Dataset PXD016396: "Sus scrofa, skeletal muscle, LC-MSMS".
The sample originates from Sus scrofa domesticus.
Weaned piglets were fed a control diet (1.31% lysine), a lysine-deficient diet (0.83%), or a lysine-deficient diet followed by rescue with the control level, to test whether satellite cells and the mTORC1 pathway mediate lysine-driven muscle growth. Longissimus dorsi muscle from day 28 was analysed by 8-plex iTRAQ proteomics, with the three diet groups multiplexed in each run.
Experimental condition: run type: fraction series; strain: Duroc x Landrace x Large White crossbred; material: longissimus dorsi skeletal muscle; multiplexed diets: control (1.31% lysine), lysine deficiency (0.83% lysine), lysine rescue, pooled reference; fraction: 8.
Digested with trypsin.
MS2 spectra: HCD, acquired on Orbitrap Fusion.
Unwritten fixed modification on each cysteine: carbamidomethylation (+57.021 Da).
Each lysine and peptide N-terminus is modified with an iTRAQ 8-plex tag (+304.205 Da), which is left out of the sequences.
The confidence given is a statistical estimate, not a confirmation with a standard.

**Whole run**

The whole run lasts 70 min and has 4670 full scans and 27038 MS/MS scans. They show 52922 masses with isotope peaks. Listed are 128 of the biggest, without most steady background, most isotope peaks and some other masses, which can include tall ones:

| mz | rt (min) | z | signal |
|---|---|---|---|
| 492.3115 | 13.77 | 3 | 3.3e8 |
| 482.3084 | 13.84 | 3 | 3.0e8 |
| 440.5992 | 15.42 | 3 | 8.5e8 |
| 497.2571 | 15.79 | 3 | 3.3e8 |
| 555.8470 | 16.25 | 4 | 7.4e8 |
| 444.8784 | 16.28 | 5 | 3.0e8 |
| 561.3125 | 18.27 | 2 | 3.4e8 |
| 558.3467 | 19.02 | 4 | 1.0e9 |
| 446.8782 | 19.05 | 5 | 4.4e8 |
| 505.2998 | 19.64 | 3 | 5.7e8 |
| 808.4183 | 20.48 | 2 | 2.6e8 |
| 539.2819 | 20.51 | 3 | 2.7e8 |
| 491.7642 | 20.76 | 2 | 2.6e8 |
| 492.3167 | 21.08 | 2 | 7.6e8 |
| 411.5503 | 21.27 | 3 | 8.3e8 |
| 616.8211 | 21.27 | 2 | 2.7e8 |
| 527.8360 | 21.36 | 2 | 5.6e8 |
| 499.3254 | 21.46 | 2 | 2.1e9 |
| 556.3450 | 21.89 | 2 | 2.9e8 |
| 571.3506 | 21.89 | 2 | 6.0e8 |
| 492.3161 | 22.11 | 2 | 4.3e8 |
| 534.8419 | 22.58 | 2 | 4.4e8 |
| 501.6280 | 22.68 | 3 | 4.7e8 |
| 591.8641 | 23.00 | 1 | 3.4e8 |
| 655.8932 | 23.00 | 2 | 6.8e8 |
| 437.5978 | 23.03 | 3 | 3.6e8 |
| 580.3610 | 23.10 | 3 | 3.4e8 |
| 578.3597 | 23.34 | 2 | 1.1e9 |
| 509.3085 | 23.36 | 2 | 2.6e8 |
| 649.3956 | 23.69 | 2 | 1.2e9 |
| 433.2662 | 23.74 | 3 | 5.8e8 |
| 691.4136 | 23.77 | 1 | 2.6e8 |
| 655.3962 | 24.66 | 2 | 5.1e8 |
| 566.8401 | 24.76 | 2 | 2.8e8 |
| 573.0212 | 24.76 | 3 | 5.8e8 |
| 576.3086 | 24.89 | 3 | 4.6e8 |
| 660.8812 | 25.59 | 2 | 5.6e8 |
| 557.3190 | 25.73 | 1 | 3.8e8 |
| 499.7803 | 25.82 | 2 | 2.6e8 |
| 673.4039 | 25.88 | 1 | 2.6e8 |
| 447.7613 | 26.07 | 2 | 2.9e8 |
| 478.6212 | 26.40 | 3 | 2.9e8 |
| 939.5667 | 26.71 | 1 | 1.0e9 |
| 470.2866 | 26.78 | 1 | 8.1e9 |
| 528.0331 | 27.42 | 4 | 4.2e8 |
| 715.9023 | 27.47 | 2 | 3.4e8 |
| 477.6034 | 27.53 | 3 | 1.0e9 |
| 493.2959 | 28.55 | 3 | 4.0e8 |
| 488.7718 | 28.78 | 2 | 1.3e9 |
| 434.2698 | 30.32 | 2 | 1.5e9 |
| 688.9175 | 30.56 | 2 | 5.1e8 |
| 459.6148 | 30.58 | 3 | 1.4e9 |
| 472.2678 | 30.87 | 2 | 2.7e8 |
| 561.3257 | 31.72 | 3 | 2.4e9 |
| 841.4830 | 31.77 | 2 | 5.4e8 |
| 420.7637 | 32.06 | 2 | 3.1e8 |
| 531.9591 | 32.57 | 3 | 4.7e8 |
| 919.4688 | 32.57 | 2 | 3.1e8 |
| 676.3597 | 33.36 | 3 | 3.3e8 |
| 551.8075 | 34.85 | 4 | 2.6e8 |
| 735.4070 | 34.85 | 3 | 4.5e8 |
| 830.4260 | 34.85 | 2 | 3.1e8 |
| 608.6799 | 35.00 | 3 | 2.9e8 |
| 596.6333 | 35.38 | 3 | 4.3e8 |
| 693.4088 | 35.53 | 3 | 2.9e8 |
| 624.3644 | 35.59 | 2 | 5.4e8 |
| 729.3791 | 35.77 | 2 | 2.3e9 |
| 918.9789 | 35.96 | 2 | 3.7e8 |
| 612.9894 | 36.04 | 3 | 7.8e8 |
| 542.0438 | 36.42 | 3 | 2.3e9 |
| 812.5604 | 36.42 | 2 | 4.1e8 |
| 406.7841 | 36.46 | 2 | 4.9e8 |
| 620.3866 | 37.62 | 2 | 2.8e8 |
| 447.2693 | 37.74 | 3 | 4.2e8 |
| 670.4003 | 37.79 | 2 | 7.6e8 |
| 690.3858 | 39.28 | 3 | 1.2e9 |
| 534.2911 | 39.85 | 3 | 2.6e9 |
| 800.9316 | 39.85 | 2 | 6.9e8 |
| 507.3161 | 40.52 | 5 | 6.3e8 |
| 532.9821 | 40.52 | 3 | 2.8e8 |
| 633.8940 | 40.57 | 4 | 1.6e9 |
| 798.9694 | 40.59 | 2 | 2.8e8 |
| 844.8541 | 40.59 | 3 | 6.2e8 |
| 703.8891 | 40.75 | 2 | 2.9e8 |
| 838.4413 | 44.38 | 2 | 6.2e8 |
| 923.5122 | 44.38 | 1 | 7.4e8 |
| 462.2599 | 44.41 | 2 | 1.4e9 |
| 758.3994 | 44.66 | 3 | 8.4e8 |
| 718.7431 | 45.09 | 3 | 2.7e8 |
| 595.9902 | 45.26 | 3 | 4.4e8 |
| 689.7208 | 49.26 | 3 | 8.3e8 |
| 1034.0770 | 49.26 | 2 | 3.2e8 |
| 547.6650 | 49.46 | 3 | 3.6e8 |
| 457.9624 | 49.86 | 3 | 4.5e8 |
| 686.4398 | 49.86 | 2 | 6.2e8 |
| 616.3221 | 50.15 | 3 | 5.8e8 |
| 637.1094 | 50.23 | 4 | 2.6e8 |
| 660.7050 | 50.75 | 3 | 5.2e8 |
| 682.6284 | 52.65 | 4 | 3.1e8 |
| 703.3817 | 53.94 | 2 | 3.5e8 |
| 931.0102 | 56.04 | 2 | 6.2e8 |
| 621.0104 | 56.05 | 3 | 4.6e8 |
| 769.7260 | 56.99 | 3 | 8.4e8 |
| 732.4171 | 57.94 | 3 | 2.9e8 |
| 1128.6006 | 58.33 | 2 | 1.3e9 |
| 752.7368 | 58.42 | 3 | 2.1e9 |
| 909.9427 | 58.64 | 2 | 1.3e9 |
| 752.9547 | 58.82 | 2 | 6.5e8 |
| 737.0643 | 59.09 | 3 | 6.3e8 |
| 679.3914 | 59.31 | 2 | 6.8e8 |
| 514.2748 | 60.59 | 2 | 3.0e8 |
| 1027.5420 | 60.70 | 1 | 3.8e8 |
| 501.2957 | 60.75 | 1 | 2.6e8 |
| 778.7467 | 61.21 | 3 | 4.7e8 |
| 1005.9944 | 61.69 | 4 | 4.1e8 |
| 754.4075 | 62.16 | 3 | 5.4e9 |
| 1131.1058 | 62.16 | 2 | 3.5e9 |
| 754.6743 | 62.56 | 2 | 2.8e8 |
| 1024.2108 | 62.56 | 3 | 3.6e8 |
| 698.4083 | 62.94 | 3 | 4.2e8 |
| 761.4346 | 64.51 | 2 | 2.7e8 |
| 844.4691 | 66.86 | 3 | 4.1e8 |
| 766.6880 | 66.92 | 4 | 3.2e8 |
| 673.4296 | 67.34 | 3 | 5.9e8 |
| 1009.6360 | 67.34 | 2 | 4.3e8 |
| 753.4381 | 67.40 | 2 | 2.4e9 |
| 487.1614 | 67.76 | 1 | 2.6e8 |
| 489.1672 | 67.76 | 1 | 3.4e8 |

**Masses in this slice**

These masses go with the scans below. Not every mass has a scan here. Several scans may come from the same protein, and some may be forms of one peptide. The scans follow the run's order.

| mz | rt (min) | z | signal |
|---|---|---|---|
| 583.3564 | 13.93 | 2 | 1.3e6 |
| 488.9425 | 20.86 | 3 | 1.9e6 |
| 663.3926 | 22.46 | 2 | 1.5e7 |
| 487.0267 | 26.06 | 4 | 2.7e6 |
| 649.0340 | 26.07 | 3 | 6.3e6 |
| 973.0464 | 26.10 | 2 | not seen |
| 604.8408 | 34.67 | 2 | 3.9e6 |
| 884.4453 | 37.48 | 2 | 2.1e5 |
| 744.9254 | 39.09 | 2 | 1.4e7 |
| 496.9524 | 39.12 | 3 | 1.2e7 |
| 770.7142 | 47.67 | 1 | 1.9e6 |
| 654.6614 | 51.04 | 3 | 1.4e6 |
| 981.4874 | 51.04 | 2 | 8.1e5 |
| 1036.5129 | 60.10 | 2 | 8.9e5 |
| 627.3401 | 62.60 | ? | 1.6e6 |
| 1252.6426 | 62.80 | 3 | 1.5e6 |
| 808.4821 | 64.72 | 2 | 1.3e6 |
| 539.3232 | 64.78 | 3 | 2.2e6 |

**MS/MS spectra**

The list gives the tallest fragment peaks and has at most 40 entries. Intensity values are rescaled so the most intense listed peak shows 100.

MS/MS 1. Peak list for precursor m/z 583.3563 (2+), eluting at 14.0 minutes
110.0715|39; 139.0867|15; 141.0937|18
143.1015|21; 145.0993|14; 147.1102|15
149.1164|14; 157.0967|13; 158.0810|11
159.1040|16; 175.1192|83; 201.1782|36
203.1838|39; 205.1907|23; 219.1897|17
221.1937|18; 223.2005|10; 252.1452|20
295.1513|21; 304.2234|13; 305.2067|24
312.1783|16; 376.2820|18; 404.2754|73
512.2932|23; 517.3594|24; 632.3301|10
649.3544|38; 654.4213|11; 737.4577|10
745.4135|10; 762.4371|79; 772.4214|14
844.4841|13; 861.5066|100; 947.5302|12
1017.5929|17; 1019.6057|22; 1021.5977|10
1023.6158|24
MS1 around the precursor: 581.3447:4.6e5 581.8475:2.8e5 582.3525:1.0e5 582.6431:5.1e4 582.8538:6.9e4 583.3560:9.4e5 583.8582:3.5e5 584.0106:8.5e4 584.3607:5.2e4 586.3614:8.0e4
Fragment ions: 110.0715 is imm(H), 175.1192 is y1+, 295.1513 is y2-NH3+, 312.1783 is y2+, 376.2820 is a1+, 404.2754 is b1+, 512.2932 is y4+, 517.3594 is b2+, 632.3301 is y5-NH3+, 649.3544 is y5+, 654.4213 is b3+, 737.4577 is b4-H2O+, 745.4135 is y6-NH3+, 762.4371 is y6+
ID: VLHTVHR
Estimated confidence: very strong, 99%
Other possibilities: none in contention
Protein: Reticulon (A0A8D0SI89)

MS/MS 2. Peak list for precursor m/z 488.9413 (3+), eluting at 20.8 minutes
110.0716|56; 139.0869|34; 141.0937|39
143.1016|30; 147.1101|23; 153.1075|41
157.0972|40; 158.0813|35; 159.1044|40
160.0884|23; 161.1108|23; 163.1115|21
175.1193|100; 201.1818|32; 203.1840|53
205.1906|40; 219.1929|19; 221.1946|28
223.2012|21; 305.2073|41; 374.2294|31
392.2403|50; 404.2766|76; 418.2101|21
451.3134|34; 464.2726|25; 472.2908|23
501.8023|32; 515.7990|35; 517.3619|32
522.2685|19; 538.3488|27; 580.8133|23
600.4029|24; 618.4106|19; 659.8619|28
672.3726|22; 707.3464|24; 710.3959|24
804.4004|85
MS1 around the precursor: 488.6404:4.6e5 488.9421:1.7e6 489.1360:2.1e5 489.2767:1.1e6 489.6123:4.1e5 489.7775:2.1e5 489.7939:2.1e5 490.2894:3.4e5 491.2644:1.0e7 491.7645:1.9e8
Fragment ions: 175.1193 is y1+, 392.2403 is b1+, 418.2101 is y3-NH3+, 472.2908 is b6++, 515.7990 is b7++, 522.2685 is y4+, 707.3464 is y6+, 804.4004 is y7+
ID: SIRPGQSPYR
Estimated confidence: very strong, 99%
Other possibilities: none in contention
Protein: Neutral alpha-glucosidase AB (GANAB, P79403)

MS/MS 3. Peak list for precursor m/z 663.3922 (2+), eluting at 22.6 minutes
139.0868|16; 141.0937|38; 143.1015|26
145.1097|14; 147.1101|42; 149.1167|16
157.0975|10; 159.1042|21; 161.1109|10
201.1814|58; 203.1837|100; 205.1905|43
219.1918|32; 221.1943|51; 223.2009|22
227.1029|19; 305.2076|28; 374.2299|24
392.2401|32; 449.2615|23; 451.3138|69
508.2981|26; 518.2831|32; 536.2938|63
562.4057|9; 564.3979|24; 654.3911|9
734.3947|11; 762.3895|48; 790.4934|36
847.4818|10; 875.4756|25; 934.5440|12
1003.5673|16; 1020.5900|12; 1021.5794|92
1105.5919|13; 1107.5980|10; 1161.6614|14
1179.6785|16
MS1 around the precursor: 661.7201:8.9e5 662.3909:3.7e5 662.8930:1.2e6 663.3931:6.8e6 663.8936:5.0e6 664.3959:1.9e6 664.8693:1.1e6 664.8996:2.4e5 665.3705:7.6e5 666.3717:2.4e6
Fragment ions: 305.2076 is cleaved tag, 392.2401 is b1+, 449.2615 is b2+, 451.3138 is y1+, 508.2981 is a3+, 518.2831 is b3-H2O+, 536.2938 is b3+, 654.3911 is precursor-H2O++, 790.4934 is y4+, 875.4756 is b6+, 934.5440 is y6+
ID: SGSPLEK
Estimated confidence: weak, 60%
Other possibilities: SGSPELK (very weak, 25%)
Protein: Eukaryotic translation initiation factor 4E nuclear import factor 1 (EIF4ENIF1, A0A4X1V8G5), if the peptide is right

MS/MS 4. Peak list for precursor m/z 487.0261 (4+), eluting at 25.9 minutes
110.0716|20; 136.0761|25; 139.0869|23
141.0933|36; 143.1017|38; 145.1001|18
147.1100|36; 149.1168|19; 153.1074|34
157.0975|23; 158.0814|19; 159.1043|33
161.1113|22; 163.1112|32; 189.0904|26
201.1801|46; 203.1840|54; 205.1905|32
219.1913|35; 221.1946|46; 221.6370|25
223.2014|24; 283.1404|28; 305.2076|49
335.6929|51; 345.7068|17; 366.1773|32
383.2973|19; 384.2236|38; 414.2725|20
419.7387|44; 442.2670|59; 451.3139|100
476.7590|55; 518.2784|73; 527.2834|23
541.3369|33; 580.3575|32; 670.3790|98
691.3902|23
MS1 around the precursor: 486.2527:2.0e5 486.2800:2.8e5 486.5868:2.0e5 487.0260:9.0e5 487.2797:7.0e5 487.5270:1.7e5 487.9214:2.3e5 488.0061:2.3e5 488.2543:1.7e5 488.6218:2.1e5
Fragment ions: 110.0716 is imm(H), 221.6370 is b1++, 283.1404 is internal-PAN, 335.6929 is b3++, 345.7068 is y3-H2O++, 384.2236 is b4++, 414.2725 is a1+, 419.7387 is b5++, 442.2670 is b1+, 451.3139 is y1+, 476.7590 is b6++, 518.2784 is b7-H2O++, 527.2834 is b7++, 541.3369 is b2+, 580.3575 is y2+, 670.3790 is b3+, 691.3902 is y3-NH3+
ID: HVEPANTAIQEK
Estimated confidence: very strong, 99%
Other possibilities: none in contention
Protein: Hydroxyacylglutathione hydrolase, mitochondrial (A0A8D1FWD7)

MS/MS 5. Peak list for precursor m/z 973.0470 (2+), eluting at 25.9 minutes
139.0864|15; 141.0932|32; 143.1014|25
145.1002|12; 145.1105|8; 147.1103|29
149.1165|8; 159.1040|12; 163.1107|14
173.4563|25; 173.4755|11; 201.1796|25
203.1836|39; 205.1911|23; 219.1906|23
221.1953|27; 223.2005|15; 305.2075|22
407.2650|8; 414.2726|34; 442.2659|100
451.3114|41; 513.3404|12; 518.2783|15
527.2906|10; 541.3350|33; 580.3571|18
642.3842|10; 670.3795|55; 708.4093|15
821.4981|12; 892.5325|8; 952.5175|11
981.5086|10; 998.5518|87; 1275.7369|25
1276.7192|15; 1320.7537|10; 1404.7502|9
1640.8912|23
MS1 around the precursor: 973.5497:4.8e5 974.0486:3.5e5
The same neutral mass as scan 4, at another charge and at about the same time. The peaks in common include that scan's b1+, b2+, b3+, b7++, y1+ and y2+.
Fragment ions: 305.2075 is cleaved tag, 414.2726 is a1+, 442.2659 is b1+, 451.3114 is y1+, 513.3404 is a2+, 518.2783 is b7-H2O++, 527.2906 is b7++, 541.3350 is b2+, 580.3571 is y2+, 642.3842 is a3+, 670.3795 is b3+, 708.4093 is y3+, 821.4981 is y4+, 892.5325 is y5+, 952.5175 is b6+, 1275.7369 is y9+, 1404.7502 is y10+
ID: HVEPANTAIQEK
Estimated confidence: very strong, 99%
Other possibilities: none in contention
Protein: Hydroxyacylglutathione hydrolase, mitochondrial (A0A8D1FWD7)

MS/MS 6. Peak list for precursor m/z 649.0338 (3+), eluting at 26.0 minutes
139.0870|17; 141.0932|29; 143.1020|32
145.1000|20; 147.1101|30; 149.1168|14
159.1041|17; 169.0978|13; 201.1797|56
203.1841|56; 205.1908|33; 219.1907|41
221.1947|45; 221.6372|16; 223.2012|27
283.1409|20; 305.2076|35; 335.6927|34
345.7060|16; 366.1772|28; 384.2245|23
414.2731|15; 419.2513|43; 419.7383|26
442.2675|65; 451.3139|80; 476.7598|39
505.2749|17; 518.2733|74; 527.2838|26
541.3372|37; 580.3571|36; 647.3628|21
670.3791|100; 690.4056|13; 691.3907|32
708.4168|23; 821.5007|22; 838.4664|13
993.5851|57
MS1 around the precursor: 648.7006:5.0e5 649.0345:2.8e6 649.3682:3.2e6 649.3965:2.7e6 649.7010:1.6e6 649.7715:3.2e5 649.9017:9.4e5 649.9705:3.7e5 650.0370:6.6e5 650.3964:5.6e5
Same neutral mass as scan 5, at another charge and at about the same time. The peaks in common include that scan's b1+, b2+, b3+, b7++, y1+, y2+, y3+ and y4+.
Fragment ions: 169.0978 is internal-PA, 221.6372 is b1++, 283.1409 is internal-PAN, 335.6927 is b3++, 345.7060 is y3-H2O++, 384.2245 is b4++, 414.2731 is a1+, 419.7383 is b5++, 442.2675 is b1+, 451.3139 is y1+, 476.7598 is b6++, 518.2733 is b7-H2O++, 527.2838 is b7++, 541.3372 is b2+, 580.3571 is y2+, 670.3791 is b3+, 690.4056 is y3-H2O+, 691.3907 is y3-NH3+, 708.4168 is y3+, 821.5007 is y4+, 838.4664 is b5+, 993.5851 is y6+
ID: HVEPANTAIQEK
Estimated confidence: very strong, 99%
Other possibilities: none in contention
Protein: Hydroxyacylglutathione hydrolase, mitochondrial (A0A8D1FWD7)

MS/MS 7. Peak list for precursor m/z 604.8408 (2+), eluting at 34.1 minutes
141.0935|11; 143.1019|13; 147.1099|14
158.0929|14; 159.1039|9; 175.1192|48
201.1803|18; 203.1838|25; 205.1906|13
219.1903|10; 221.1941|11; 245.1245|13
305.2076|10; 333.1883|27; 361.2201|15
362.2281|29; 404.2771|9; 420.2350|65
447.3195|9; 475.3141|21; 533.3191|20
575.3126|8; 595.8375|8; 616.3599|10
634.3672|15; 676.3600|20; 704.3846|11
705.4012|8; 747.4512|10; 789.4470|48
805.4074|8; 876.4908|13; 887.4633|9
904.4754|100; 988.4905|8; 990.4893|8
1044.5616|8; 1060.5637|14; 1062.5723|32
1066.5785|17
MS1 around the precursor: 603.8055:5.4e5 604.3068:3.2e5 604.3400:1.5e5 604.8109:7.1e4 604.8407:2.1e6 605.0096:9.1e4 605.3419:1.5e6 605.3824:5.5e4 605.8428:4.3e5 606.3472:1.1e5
Fragment ions: 158.0929 is y1-NH3+, 175.1192 is y1+, 245.1245 is y2-NH3+, 333.1883 is y3+, 420.2350 is b1+, 533.3191 is b2+, 575.3126 is y5+, 595.8375 is precursor-H2O++, 616.3599 is b3-H2O+, 634.3672 is b3+, 676.3600 is y6+, 747.4512 is b4+, 789.4470 is y7+, 876.4908 is b5+
ID: DITLEASR
Estimated confidence: very strong, 99%
Other possibilities: none in contention
Protein: Serine/threonine-protein phosphatase 2A 55 kDa regulatory subunit B alpha isoform (PPP2R2A, Q29090)

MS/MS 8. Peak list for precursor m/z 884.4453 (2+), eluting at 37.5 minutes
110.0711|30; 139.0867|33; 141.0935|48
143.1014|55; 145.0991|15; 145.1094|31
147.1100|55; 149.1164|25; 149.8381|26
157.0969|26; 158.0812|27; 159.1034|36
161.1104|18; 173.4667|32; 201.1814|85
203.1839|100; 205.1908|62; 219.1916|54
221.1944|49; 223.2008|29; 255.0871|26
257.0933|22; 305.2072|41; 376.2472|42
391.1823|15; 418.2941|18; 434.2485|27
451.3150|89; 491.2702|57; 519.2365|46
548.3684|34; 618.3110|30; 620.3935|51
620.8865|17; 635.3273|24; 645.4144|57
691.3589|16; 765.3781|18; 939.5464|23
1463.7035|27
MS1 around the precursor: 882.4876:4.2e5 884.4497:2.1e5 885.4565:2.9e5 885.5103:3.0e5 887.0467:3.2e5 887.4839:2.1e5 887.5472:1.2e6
Fragment ions: 376.2472 is b1+, 451.3150 is y1+, 491.2702 is b2+, 691.3589 is b4+
ID: ADAECYTAMK
Estimated confidence: strong, 90%
Other possibilities: none in contention
Protein: Erlin (ERLIN2, A0A5G2QQ72)

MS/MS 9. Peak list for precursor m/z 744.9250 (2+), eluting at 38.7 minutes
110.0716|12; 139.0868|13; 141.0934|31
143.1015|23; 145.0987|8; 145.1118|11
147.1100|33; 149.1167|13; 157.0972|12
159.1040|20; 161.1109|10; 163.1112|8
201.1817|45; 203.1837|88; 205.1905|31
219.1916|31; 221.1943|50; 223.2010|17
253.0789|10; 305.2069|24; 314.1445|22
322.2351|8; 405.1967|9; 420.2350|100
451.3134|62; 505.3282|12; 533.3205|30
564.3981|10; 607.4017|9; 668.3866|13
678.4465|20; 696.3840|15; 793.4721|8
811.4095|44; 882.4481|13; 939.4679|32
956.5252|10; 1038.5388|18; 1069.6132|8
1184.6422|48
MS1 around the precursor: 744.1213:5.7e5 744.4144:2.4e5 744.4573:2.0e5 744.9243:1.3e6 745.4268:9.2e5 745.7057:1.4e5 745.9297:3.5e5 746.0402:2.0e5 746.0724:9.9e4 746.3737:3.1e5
Fragment ions: 157.0972 is internal-GV, 420.2350 is b1+, 451.3134 is y1+, 505.3282 is a2+, 533.3205 is b2+, 607.4017 is y3+, 668.3866 is a3+, 678.4465 is y4+, 696.3840 is b3+, 793.4721 is y5+, 811.4095 is b4+, 882.4481 is b5+, 939.4679 is b6+, 956.5252 is y6+, 1038.5388 is b7+, 1069.6132 is y7+
ID: DLYDAGVK
Estimated confidence: very strong, 99%
Other possibilities: none in contention
Protein: Annexin A2 (ANXA2, P19620)

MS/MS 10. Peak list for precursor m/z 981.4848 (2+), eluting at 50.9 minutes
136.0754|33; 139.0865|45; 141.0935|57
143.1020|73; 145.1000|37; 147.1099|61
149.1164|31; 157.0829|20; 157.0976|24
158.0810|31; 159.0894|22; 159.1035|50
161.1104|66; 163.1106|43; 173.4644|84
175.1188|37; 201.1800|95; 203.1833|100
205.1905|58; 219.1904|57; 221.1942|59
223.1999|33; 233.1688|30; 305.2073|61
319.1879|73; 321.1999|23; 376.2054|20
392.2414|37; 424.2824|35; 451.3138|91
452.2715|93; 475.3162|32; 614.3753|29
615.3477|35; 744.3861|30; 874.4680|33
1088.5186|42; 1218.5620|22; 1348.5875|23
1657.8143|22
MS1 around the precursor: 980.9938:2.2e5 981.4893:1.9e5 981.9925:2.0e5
Fragment ions: 136.0754 is imm(Y), 424.2824 is a1+, 451.3138 is y1+, 614.3753 is y2+, 615.3477 is b2+, 744.3861 is b3+, 874.4680 is y4+, 1088.5186 is b7+, 1348.5875 is b9+
ID: FYEGTADEMYK
Estimated confidence: very strong, 99%
Other possibilities: none in contention
Protein: Hydroxyacylglutathione hydrolase, mitochondrial (A0A8D1FWD7)

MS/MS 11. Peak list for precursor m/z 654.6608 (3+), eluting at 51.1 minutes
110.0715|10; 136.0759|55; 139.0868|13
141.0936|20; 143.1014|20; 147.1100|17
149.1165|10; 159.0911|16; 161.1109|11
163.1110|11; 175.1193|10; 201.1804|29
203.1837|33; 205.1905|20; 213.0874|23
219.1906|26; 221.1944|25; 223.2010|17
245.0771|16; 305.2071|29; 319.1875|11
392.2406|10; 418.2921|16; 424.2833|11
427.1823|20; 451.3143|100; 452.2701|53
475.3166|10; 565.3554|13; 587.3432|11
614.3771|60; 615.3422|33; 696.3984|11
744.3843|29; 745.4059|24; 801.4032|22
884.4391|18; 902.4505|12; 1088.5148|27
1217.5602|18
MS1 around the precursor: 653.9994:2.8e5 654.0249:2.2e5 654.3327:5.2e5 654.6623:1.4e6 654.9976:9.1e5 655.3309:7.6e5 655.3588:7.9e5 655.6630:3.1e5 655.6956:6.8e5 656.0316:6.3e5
Same neutral mass as scan 10, at another charge and at about the same time. The peaks in common include that scan's b2+, b3+, b7+, y1+ and y2+.
Fragment ions: 136.0759 is imm(Y), 245.0771 is internal-DE, 424.2833 is a1+, 451.3143 is y1+, 587.3432 is a2+, 614.3771 is y2+, 615.3422 is b2+, 744.3843 is b3+, 801.4032 is b4+, 884.4391 is b5-H2O+, 902.4505 is b5+, 1088.5148 is b7+, 1217.5602 is b8+
ID: FYEGTADEMYK
Estimated confidence: very strong, 99%
Other possibilities: none in contention
Protein: Hydroxyacylglutathione hydrolase, mitochondrial (A0A8D1FWD7)

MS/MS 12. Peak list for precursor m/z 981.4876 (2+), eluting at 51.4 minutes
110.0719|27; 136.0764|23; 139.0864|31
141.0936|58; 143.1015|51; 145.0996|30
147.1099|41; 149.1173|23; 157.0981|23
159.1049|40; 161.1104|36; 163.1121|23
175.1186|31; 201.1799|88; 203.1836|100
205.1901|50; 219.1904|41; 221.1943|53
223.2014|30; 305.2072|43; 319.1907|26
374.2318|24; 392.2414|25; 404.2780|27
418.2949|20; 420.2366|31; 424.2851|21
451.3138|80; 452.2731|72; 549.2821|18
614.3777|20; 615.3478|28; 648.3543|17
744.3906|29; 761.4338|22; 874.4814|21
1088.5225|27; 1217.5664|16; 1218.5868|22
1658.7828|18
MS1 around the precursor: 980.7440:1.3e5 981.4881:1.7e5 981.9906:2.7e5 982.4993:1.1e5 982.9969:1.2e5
Same neutral mass as scan 11, in a different charge state and at about the same time. Shared peaks include that scan's b2+, b3+, b7+, b8+, y1+ and y2+.
Fragment ions: 136.0764 is imm(Y), 424.2851 is a1+, 451.3138 is y1+, 452.2731 is b1+, 614.3777 is y2+, 615.3478 is b2+, 744.3906 is b3+, 874.4814 is y4+, 1088.5225 is b7+, 1217.5664 is b8+, 1218.5868 is y8+
ID: FYEGTADEMYK
Estimated confidence: very strong, 99%
Other possibilities: none in contention
Protein: Hydroxyacylglutathione hydrolase, mitochondrial (A0A8D1FWD7)

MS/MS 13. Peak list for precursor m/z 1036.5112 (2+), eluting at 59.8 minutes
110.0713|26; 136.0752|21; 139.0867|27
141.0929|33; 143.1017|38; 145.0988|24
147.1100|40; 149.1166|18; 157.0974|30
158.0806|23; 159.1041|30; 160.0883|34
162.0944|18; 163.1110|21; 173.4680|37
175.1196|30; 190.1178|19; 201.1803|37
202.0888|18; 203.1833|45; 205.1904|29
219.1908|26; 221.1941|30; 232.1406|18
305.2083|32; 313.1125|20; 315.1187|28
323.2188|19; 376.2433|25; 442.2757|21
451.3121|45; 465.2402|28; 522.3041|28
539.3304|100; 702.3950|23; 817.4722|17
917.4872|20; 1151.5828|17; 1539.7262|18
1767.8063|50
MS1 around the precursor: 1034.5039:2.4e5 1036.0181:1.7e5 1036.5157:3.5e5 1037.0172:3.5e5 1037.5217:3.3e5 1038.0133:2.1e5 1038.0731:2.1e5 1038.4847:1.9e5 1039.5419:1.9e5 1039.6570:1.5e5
Fragment ions: 136.0752 is imm(Y), 175.1196 is y1+, 232.1406 is y2+, 442.2757 is y4+, 522.3041 is y5-NH3+, 539.3304 is y5+, 702.3950 is y6+, 917.4872 is y8+, 1151.5828 is y10+, 1539.7262 is y13+
ID: PMCVESFSQYPPLGR
Estimated confidence: very strong, 99%
Other possibilities: none in contention
Protein: Eukaryotic translation elongation factor 1 alpha 2 (EEF1A2, A0A8D0T428)

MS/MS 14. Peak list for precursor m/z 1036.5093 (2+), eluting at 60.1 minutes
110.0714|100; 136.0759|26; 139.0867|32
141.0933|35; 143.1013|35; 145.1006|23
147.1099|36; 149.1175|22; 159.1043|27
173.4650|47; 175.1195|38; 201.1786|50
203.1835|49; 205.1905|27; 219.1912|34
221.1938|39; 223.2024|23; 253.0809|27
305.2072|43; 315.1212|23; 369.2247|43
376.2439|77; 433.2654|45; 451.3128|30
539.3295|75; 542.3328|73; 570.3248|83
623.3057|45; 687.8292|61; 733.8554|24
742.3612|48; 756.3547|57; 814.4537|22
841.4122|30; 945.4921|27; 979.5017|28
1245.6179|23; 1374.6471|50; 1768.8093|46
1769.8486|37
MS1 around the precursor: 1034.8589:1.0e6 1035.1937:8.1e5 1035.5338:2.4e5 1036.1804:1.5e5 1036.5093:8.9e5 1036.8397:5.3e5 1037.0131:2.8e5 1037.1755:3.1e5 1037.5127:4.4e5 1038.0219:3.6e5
Fragment ions: 136.0759 is imm(Y), 175.1195 is y1+, 539.3295 is y5+
ID: PMCVESFSQYPPLGR
Estimated confidence: weak, 60%
Other possibilities: none in contention
Protein: Eukaryotic translation elongation factor 1 alpha 2 (EEF1A2, A0A8D0T428), if the peptide is right

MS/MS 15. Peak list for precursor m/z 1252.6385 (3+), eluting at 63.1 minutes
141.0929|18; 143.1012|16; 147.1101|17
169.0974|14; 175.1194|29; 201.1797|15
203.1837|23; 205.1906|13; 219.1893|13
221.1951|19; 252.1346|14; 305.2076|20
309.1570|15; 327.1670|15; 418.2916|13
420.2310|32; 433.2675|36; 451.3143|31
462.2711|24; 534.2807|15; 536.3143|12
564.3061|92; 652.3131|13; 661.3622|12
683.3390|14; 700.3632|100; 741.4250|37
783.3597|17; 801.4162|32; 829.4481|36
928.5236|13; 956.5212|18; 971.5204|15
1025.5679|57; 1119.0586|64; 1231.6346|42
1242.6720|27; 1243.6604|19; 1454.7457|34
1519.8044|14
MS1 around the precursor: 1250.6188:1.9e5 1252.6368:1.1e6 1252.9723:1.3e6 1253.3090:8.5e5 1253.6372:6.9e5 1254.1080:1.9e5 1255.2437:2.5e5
Fragment ions: 169.0974 is internal-PA, 175.1194 is y1+, 252.1346 is internal-PPG, 327.1670 is internal-PAGT, 433.2675 is b2+, 462.2711 is internal-PPAPV, 534.2807 is y10-NH3++, 536.3143 is a3+, 564.3061 is b3+, 661.3622 is b4+, 683.3390 is y6-NH3+, 700.3632 is y6+, 801.4162 is y7+, 829.4481 is b6+, 971.5204 is y9+, 1025.5679 is b8+, 1119.0586 is y22++, 1242.6720 is y12+, 1454.7457 is y14+, 1519.8044 is b14+
ID: GAMPPAPVPAGTPAPPGPATMMPDGTLGLTPPTTER
Estimated confidence: strong, 90%
Other possibilities: none in contention
Protein: Non-POU domain-containing octamer-binding protein (A0A8D0YYW2)

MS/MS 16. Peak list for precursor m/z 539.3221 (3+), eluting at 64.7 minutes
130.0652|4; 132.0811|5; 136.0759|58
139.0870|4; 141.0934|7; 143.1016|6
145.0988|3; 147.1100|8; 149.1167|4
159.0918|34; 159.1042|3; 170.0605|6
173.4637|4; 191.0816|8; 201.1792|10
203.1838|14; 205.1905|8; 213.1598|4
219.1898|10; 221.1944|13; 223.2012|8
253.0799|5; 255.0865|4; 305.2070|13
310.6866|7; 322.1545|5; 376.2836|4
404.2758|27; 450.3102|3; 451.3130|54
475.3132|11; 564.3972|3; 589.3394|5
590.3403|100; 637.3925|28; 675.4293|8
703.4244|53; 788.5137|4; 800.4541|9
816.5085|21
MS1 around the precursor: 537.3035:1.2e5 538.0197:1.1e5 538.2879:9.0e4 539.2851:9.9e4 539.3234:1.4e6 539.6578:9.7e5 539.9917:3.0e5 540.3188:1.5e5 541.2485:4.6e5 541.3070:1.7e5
Fragment ions: 136.0759 is imm(Y), 159.0918 is imm(W), 310.6866 is y2-NH3++, 376.2836 is a1+, 404.2758 is b1+, 451.3130 is y1+, 475.3132 is b2+, 590.3403 is b3+, 637.3925 is y2+, 675.4293 is a4+, 703.4244 is b4+, 788.5137 is a5+, 800.4541 is y3+, 816.5085 is b5+
ID: VADLLYWK
Estimated confidence: very strong, 99%
Other possibilities: none in contention
Protein: Reticulon (A0A8D0SI89)

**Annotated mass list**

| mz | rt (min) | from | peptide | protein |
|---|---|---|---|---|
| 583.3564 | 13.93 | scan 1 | VLHTVHR | Reticulon (A0A8D0SI89) |
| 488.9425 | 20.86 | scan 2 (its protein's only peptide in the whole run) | SIRPGQSPYR | GANAB (rests on one peptide) |
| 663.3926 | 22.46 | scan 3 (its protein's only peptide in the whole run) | SGSPLEK (uncertain) | EIF4ENIF1, if the peptide is right (rests on one peptide) |
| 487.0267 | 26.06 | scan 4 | HVEPANTAIQEK | Hydroxyacylglutathione hydrolase, mitochondrial (A0A8D1FWD7) |
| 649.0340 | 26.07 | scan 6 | HVEPANTAIQEK | Hydroxyacylglutathione hydrolase, mitochondrial (A0A8D1FWD7) |
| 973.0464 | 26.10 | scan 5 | HVEPANTAIQEK | Hydroxyacylglutathione hydrolase, mitochondrial (A0A8D1FWD7) |
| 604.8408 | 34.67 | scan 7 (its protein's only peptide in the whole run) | DITLEASR | PPP2R2A (rests on one peptide) |
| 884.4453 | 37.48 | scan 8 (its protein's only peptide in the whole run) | ADAECYTAMK | ERLIN2 (rests on one peptide) |
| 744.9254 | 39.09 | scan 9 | DLYDAGVK | ANXA2 |
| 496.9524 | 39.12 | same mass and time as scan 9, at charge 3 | DLYDAGVK | ANXA2 |
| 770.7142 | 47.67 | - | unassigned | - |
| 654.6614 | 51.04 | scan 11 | FYEGTADEMYK | Hydroxyacylglutathione hydrolase, mitochondrial (A0A8D1FWD7) |
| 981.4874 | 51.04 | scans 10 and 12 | FYEGTADEMYK | Hydroxyacylglutathione hydrolase, mitochondrial (A0A8D1FWD7) |
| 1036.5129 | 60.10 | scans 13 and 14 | PMCVESFSQYPPLGR | EEF1A2 |
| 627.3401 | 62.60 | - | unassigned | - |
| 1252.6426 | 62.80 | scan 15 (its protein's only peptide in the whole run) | GAMPPAPVPAGTPAPPGPATMMPDGTLGLTPPTTER | Non-POU domain-containing octamer-binding protein (A0A8D0YYW2) (rests on one peptide) |
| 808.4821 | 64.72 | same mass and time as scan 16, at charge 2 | VADLLYWK | Reticulon (A0A8D0SI89) |
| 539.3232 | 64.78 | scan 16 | VADLLYWK | Reticulon (A0A8D0SI89) |

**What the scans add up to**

- Scans 1 and 16: 2 peptides of Reticulon (A0A8D0SI89). These scans cover residues 327-334 and 382-388 of its 527 residues.
- Scans 4, 5, 6, 10, 11 and 12: 2 peptides of Hydroxyacylglutathione hydrolase, mitochondrial (A0A8D1FWD7). These scans cover residues 365-375 and 406-417 of its 507 residues.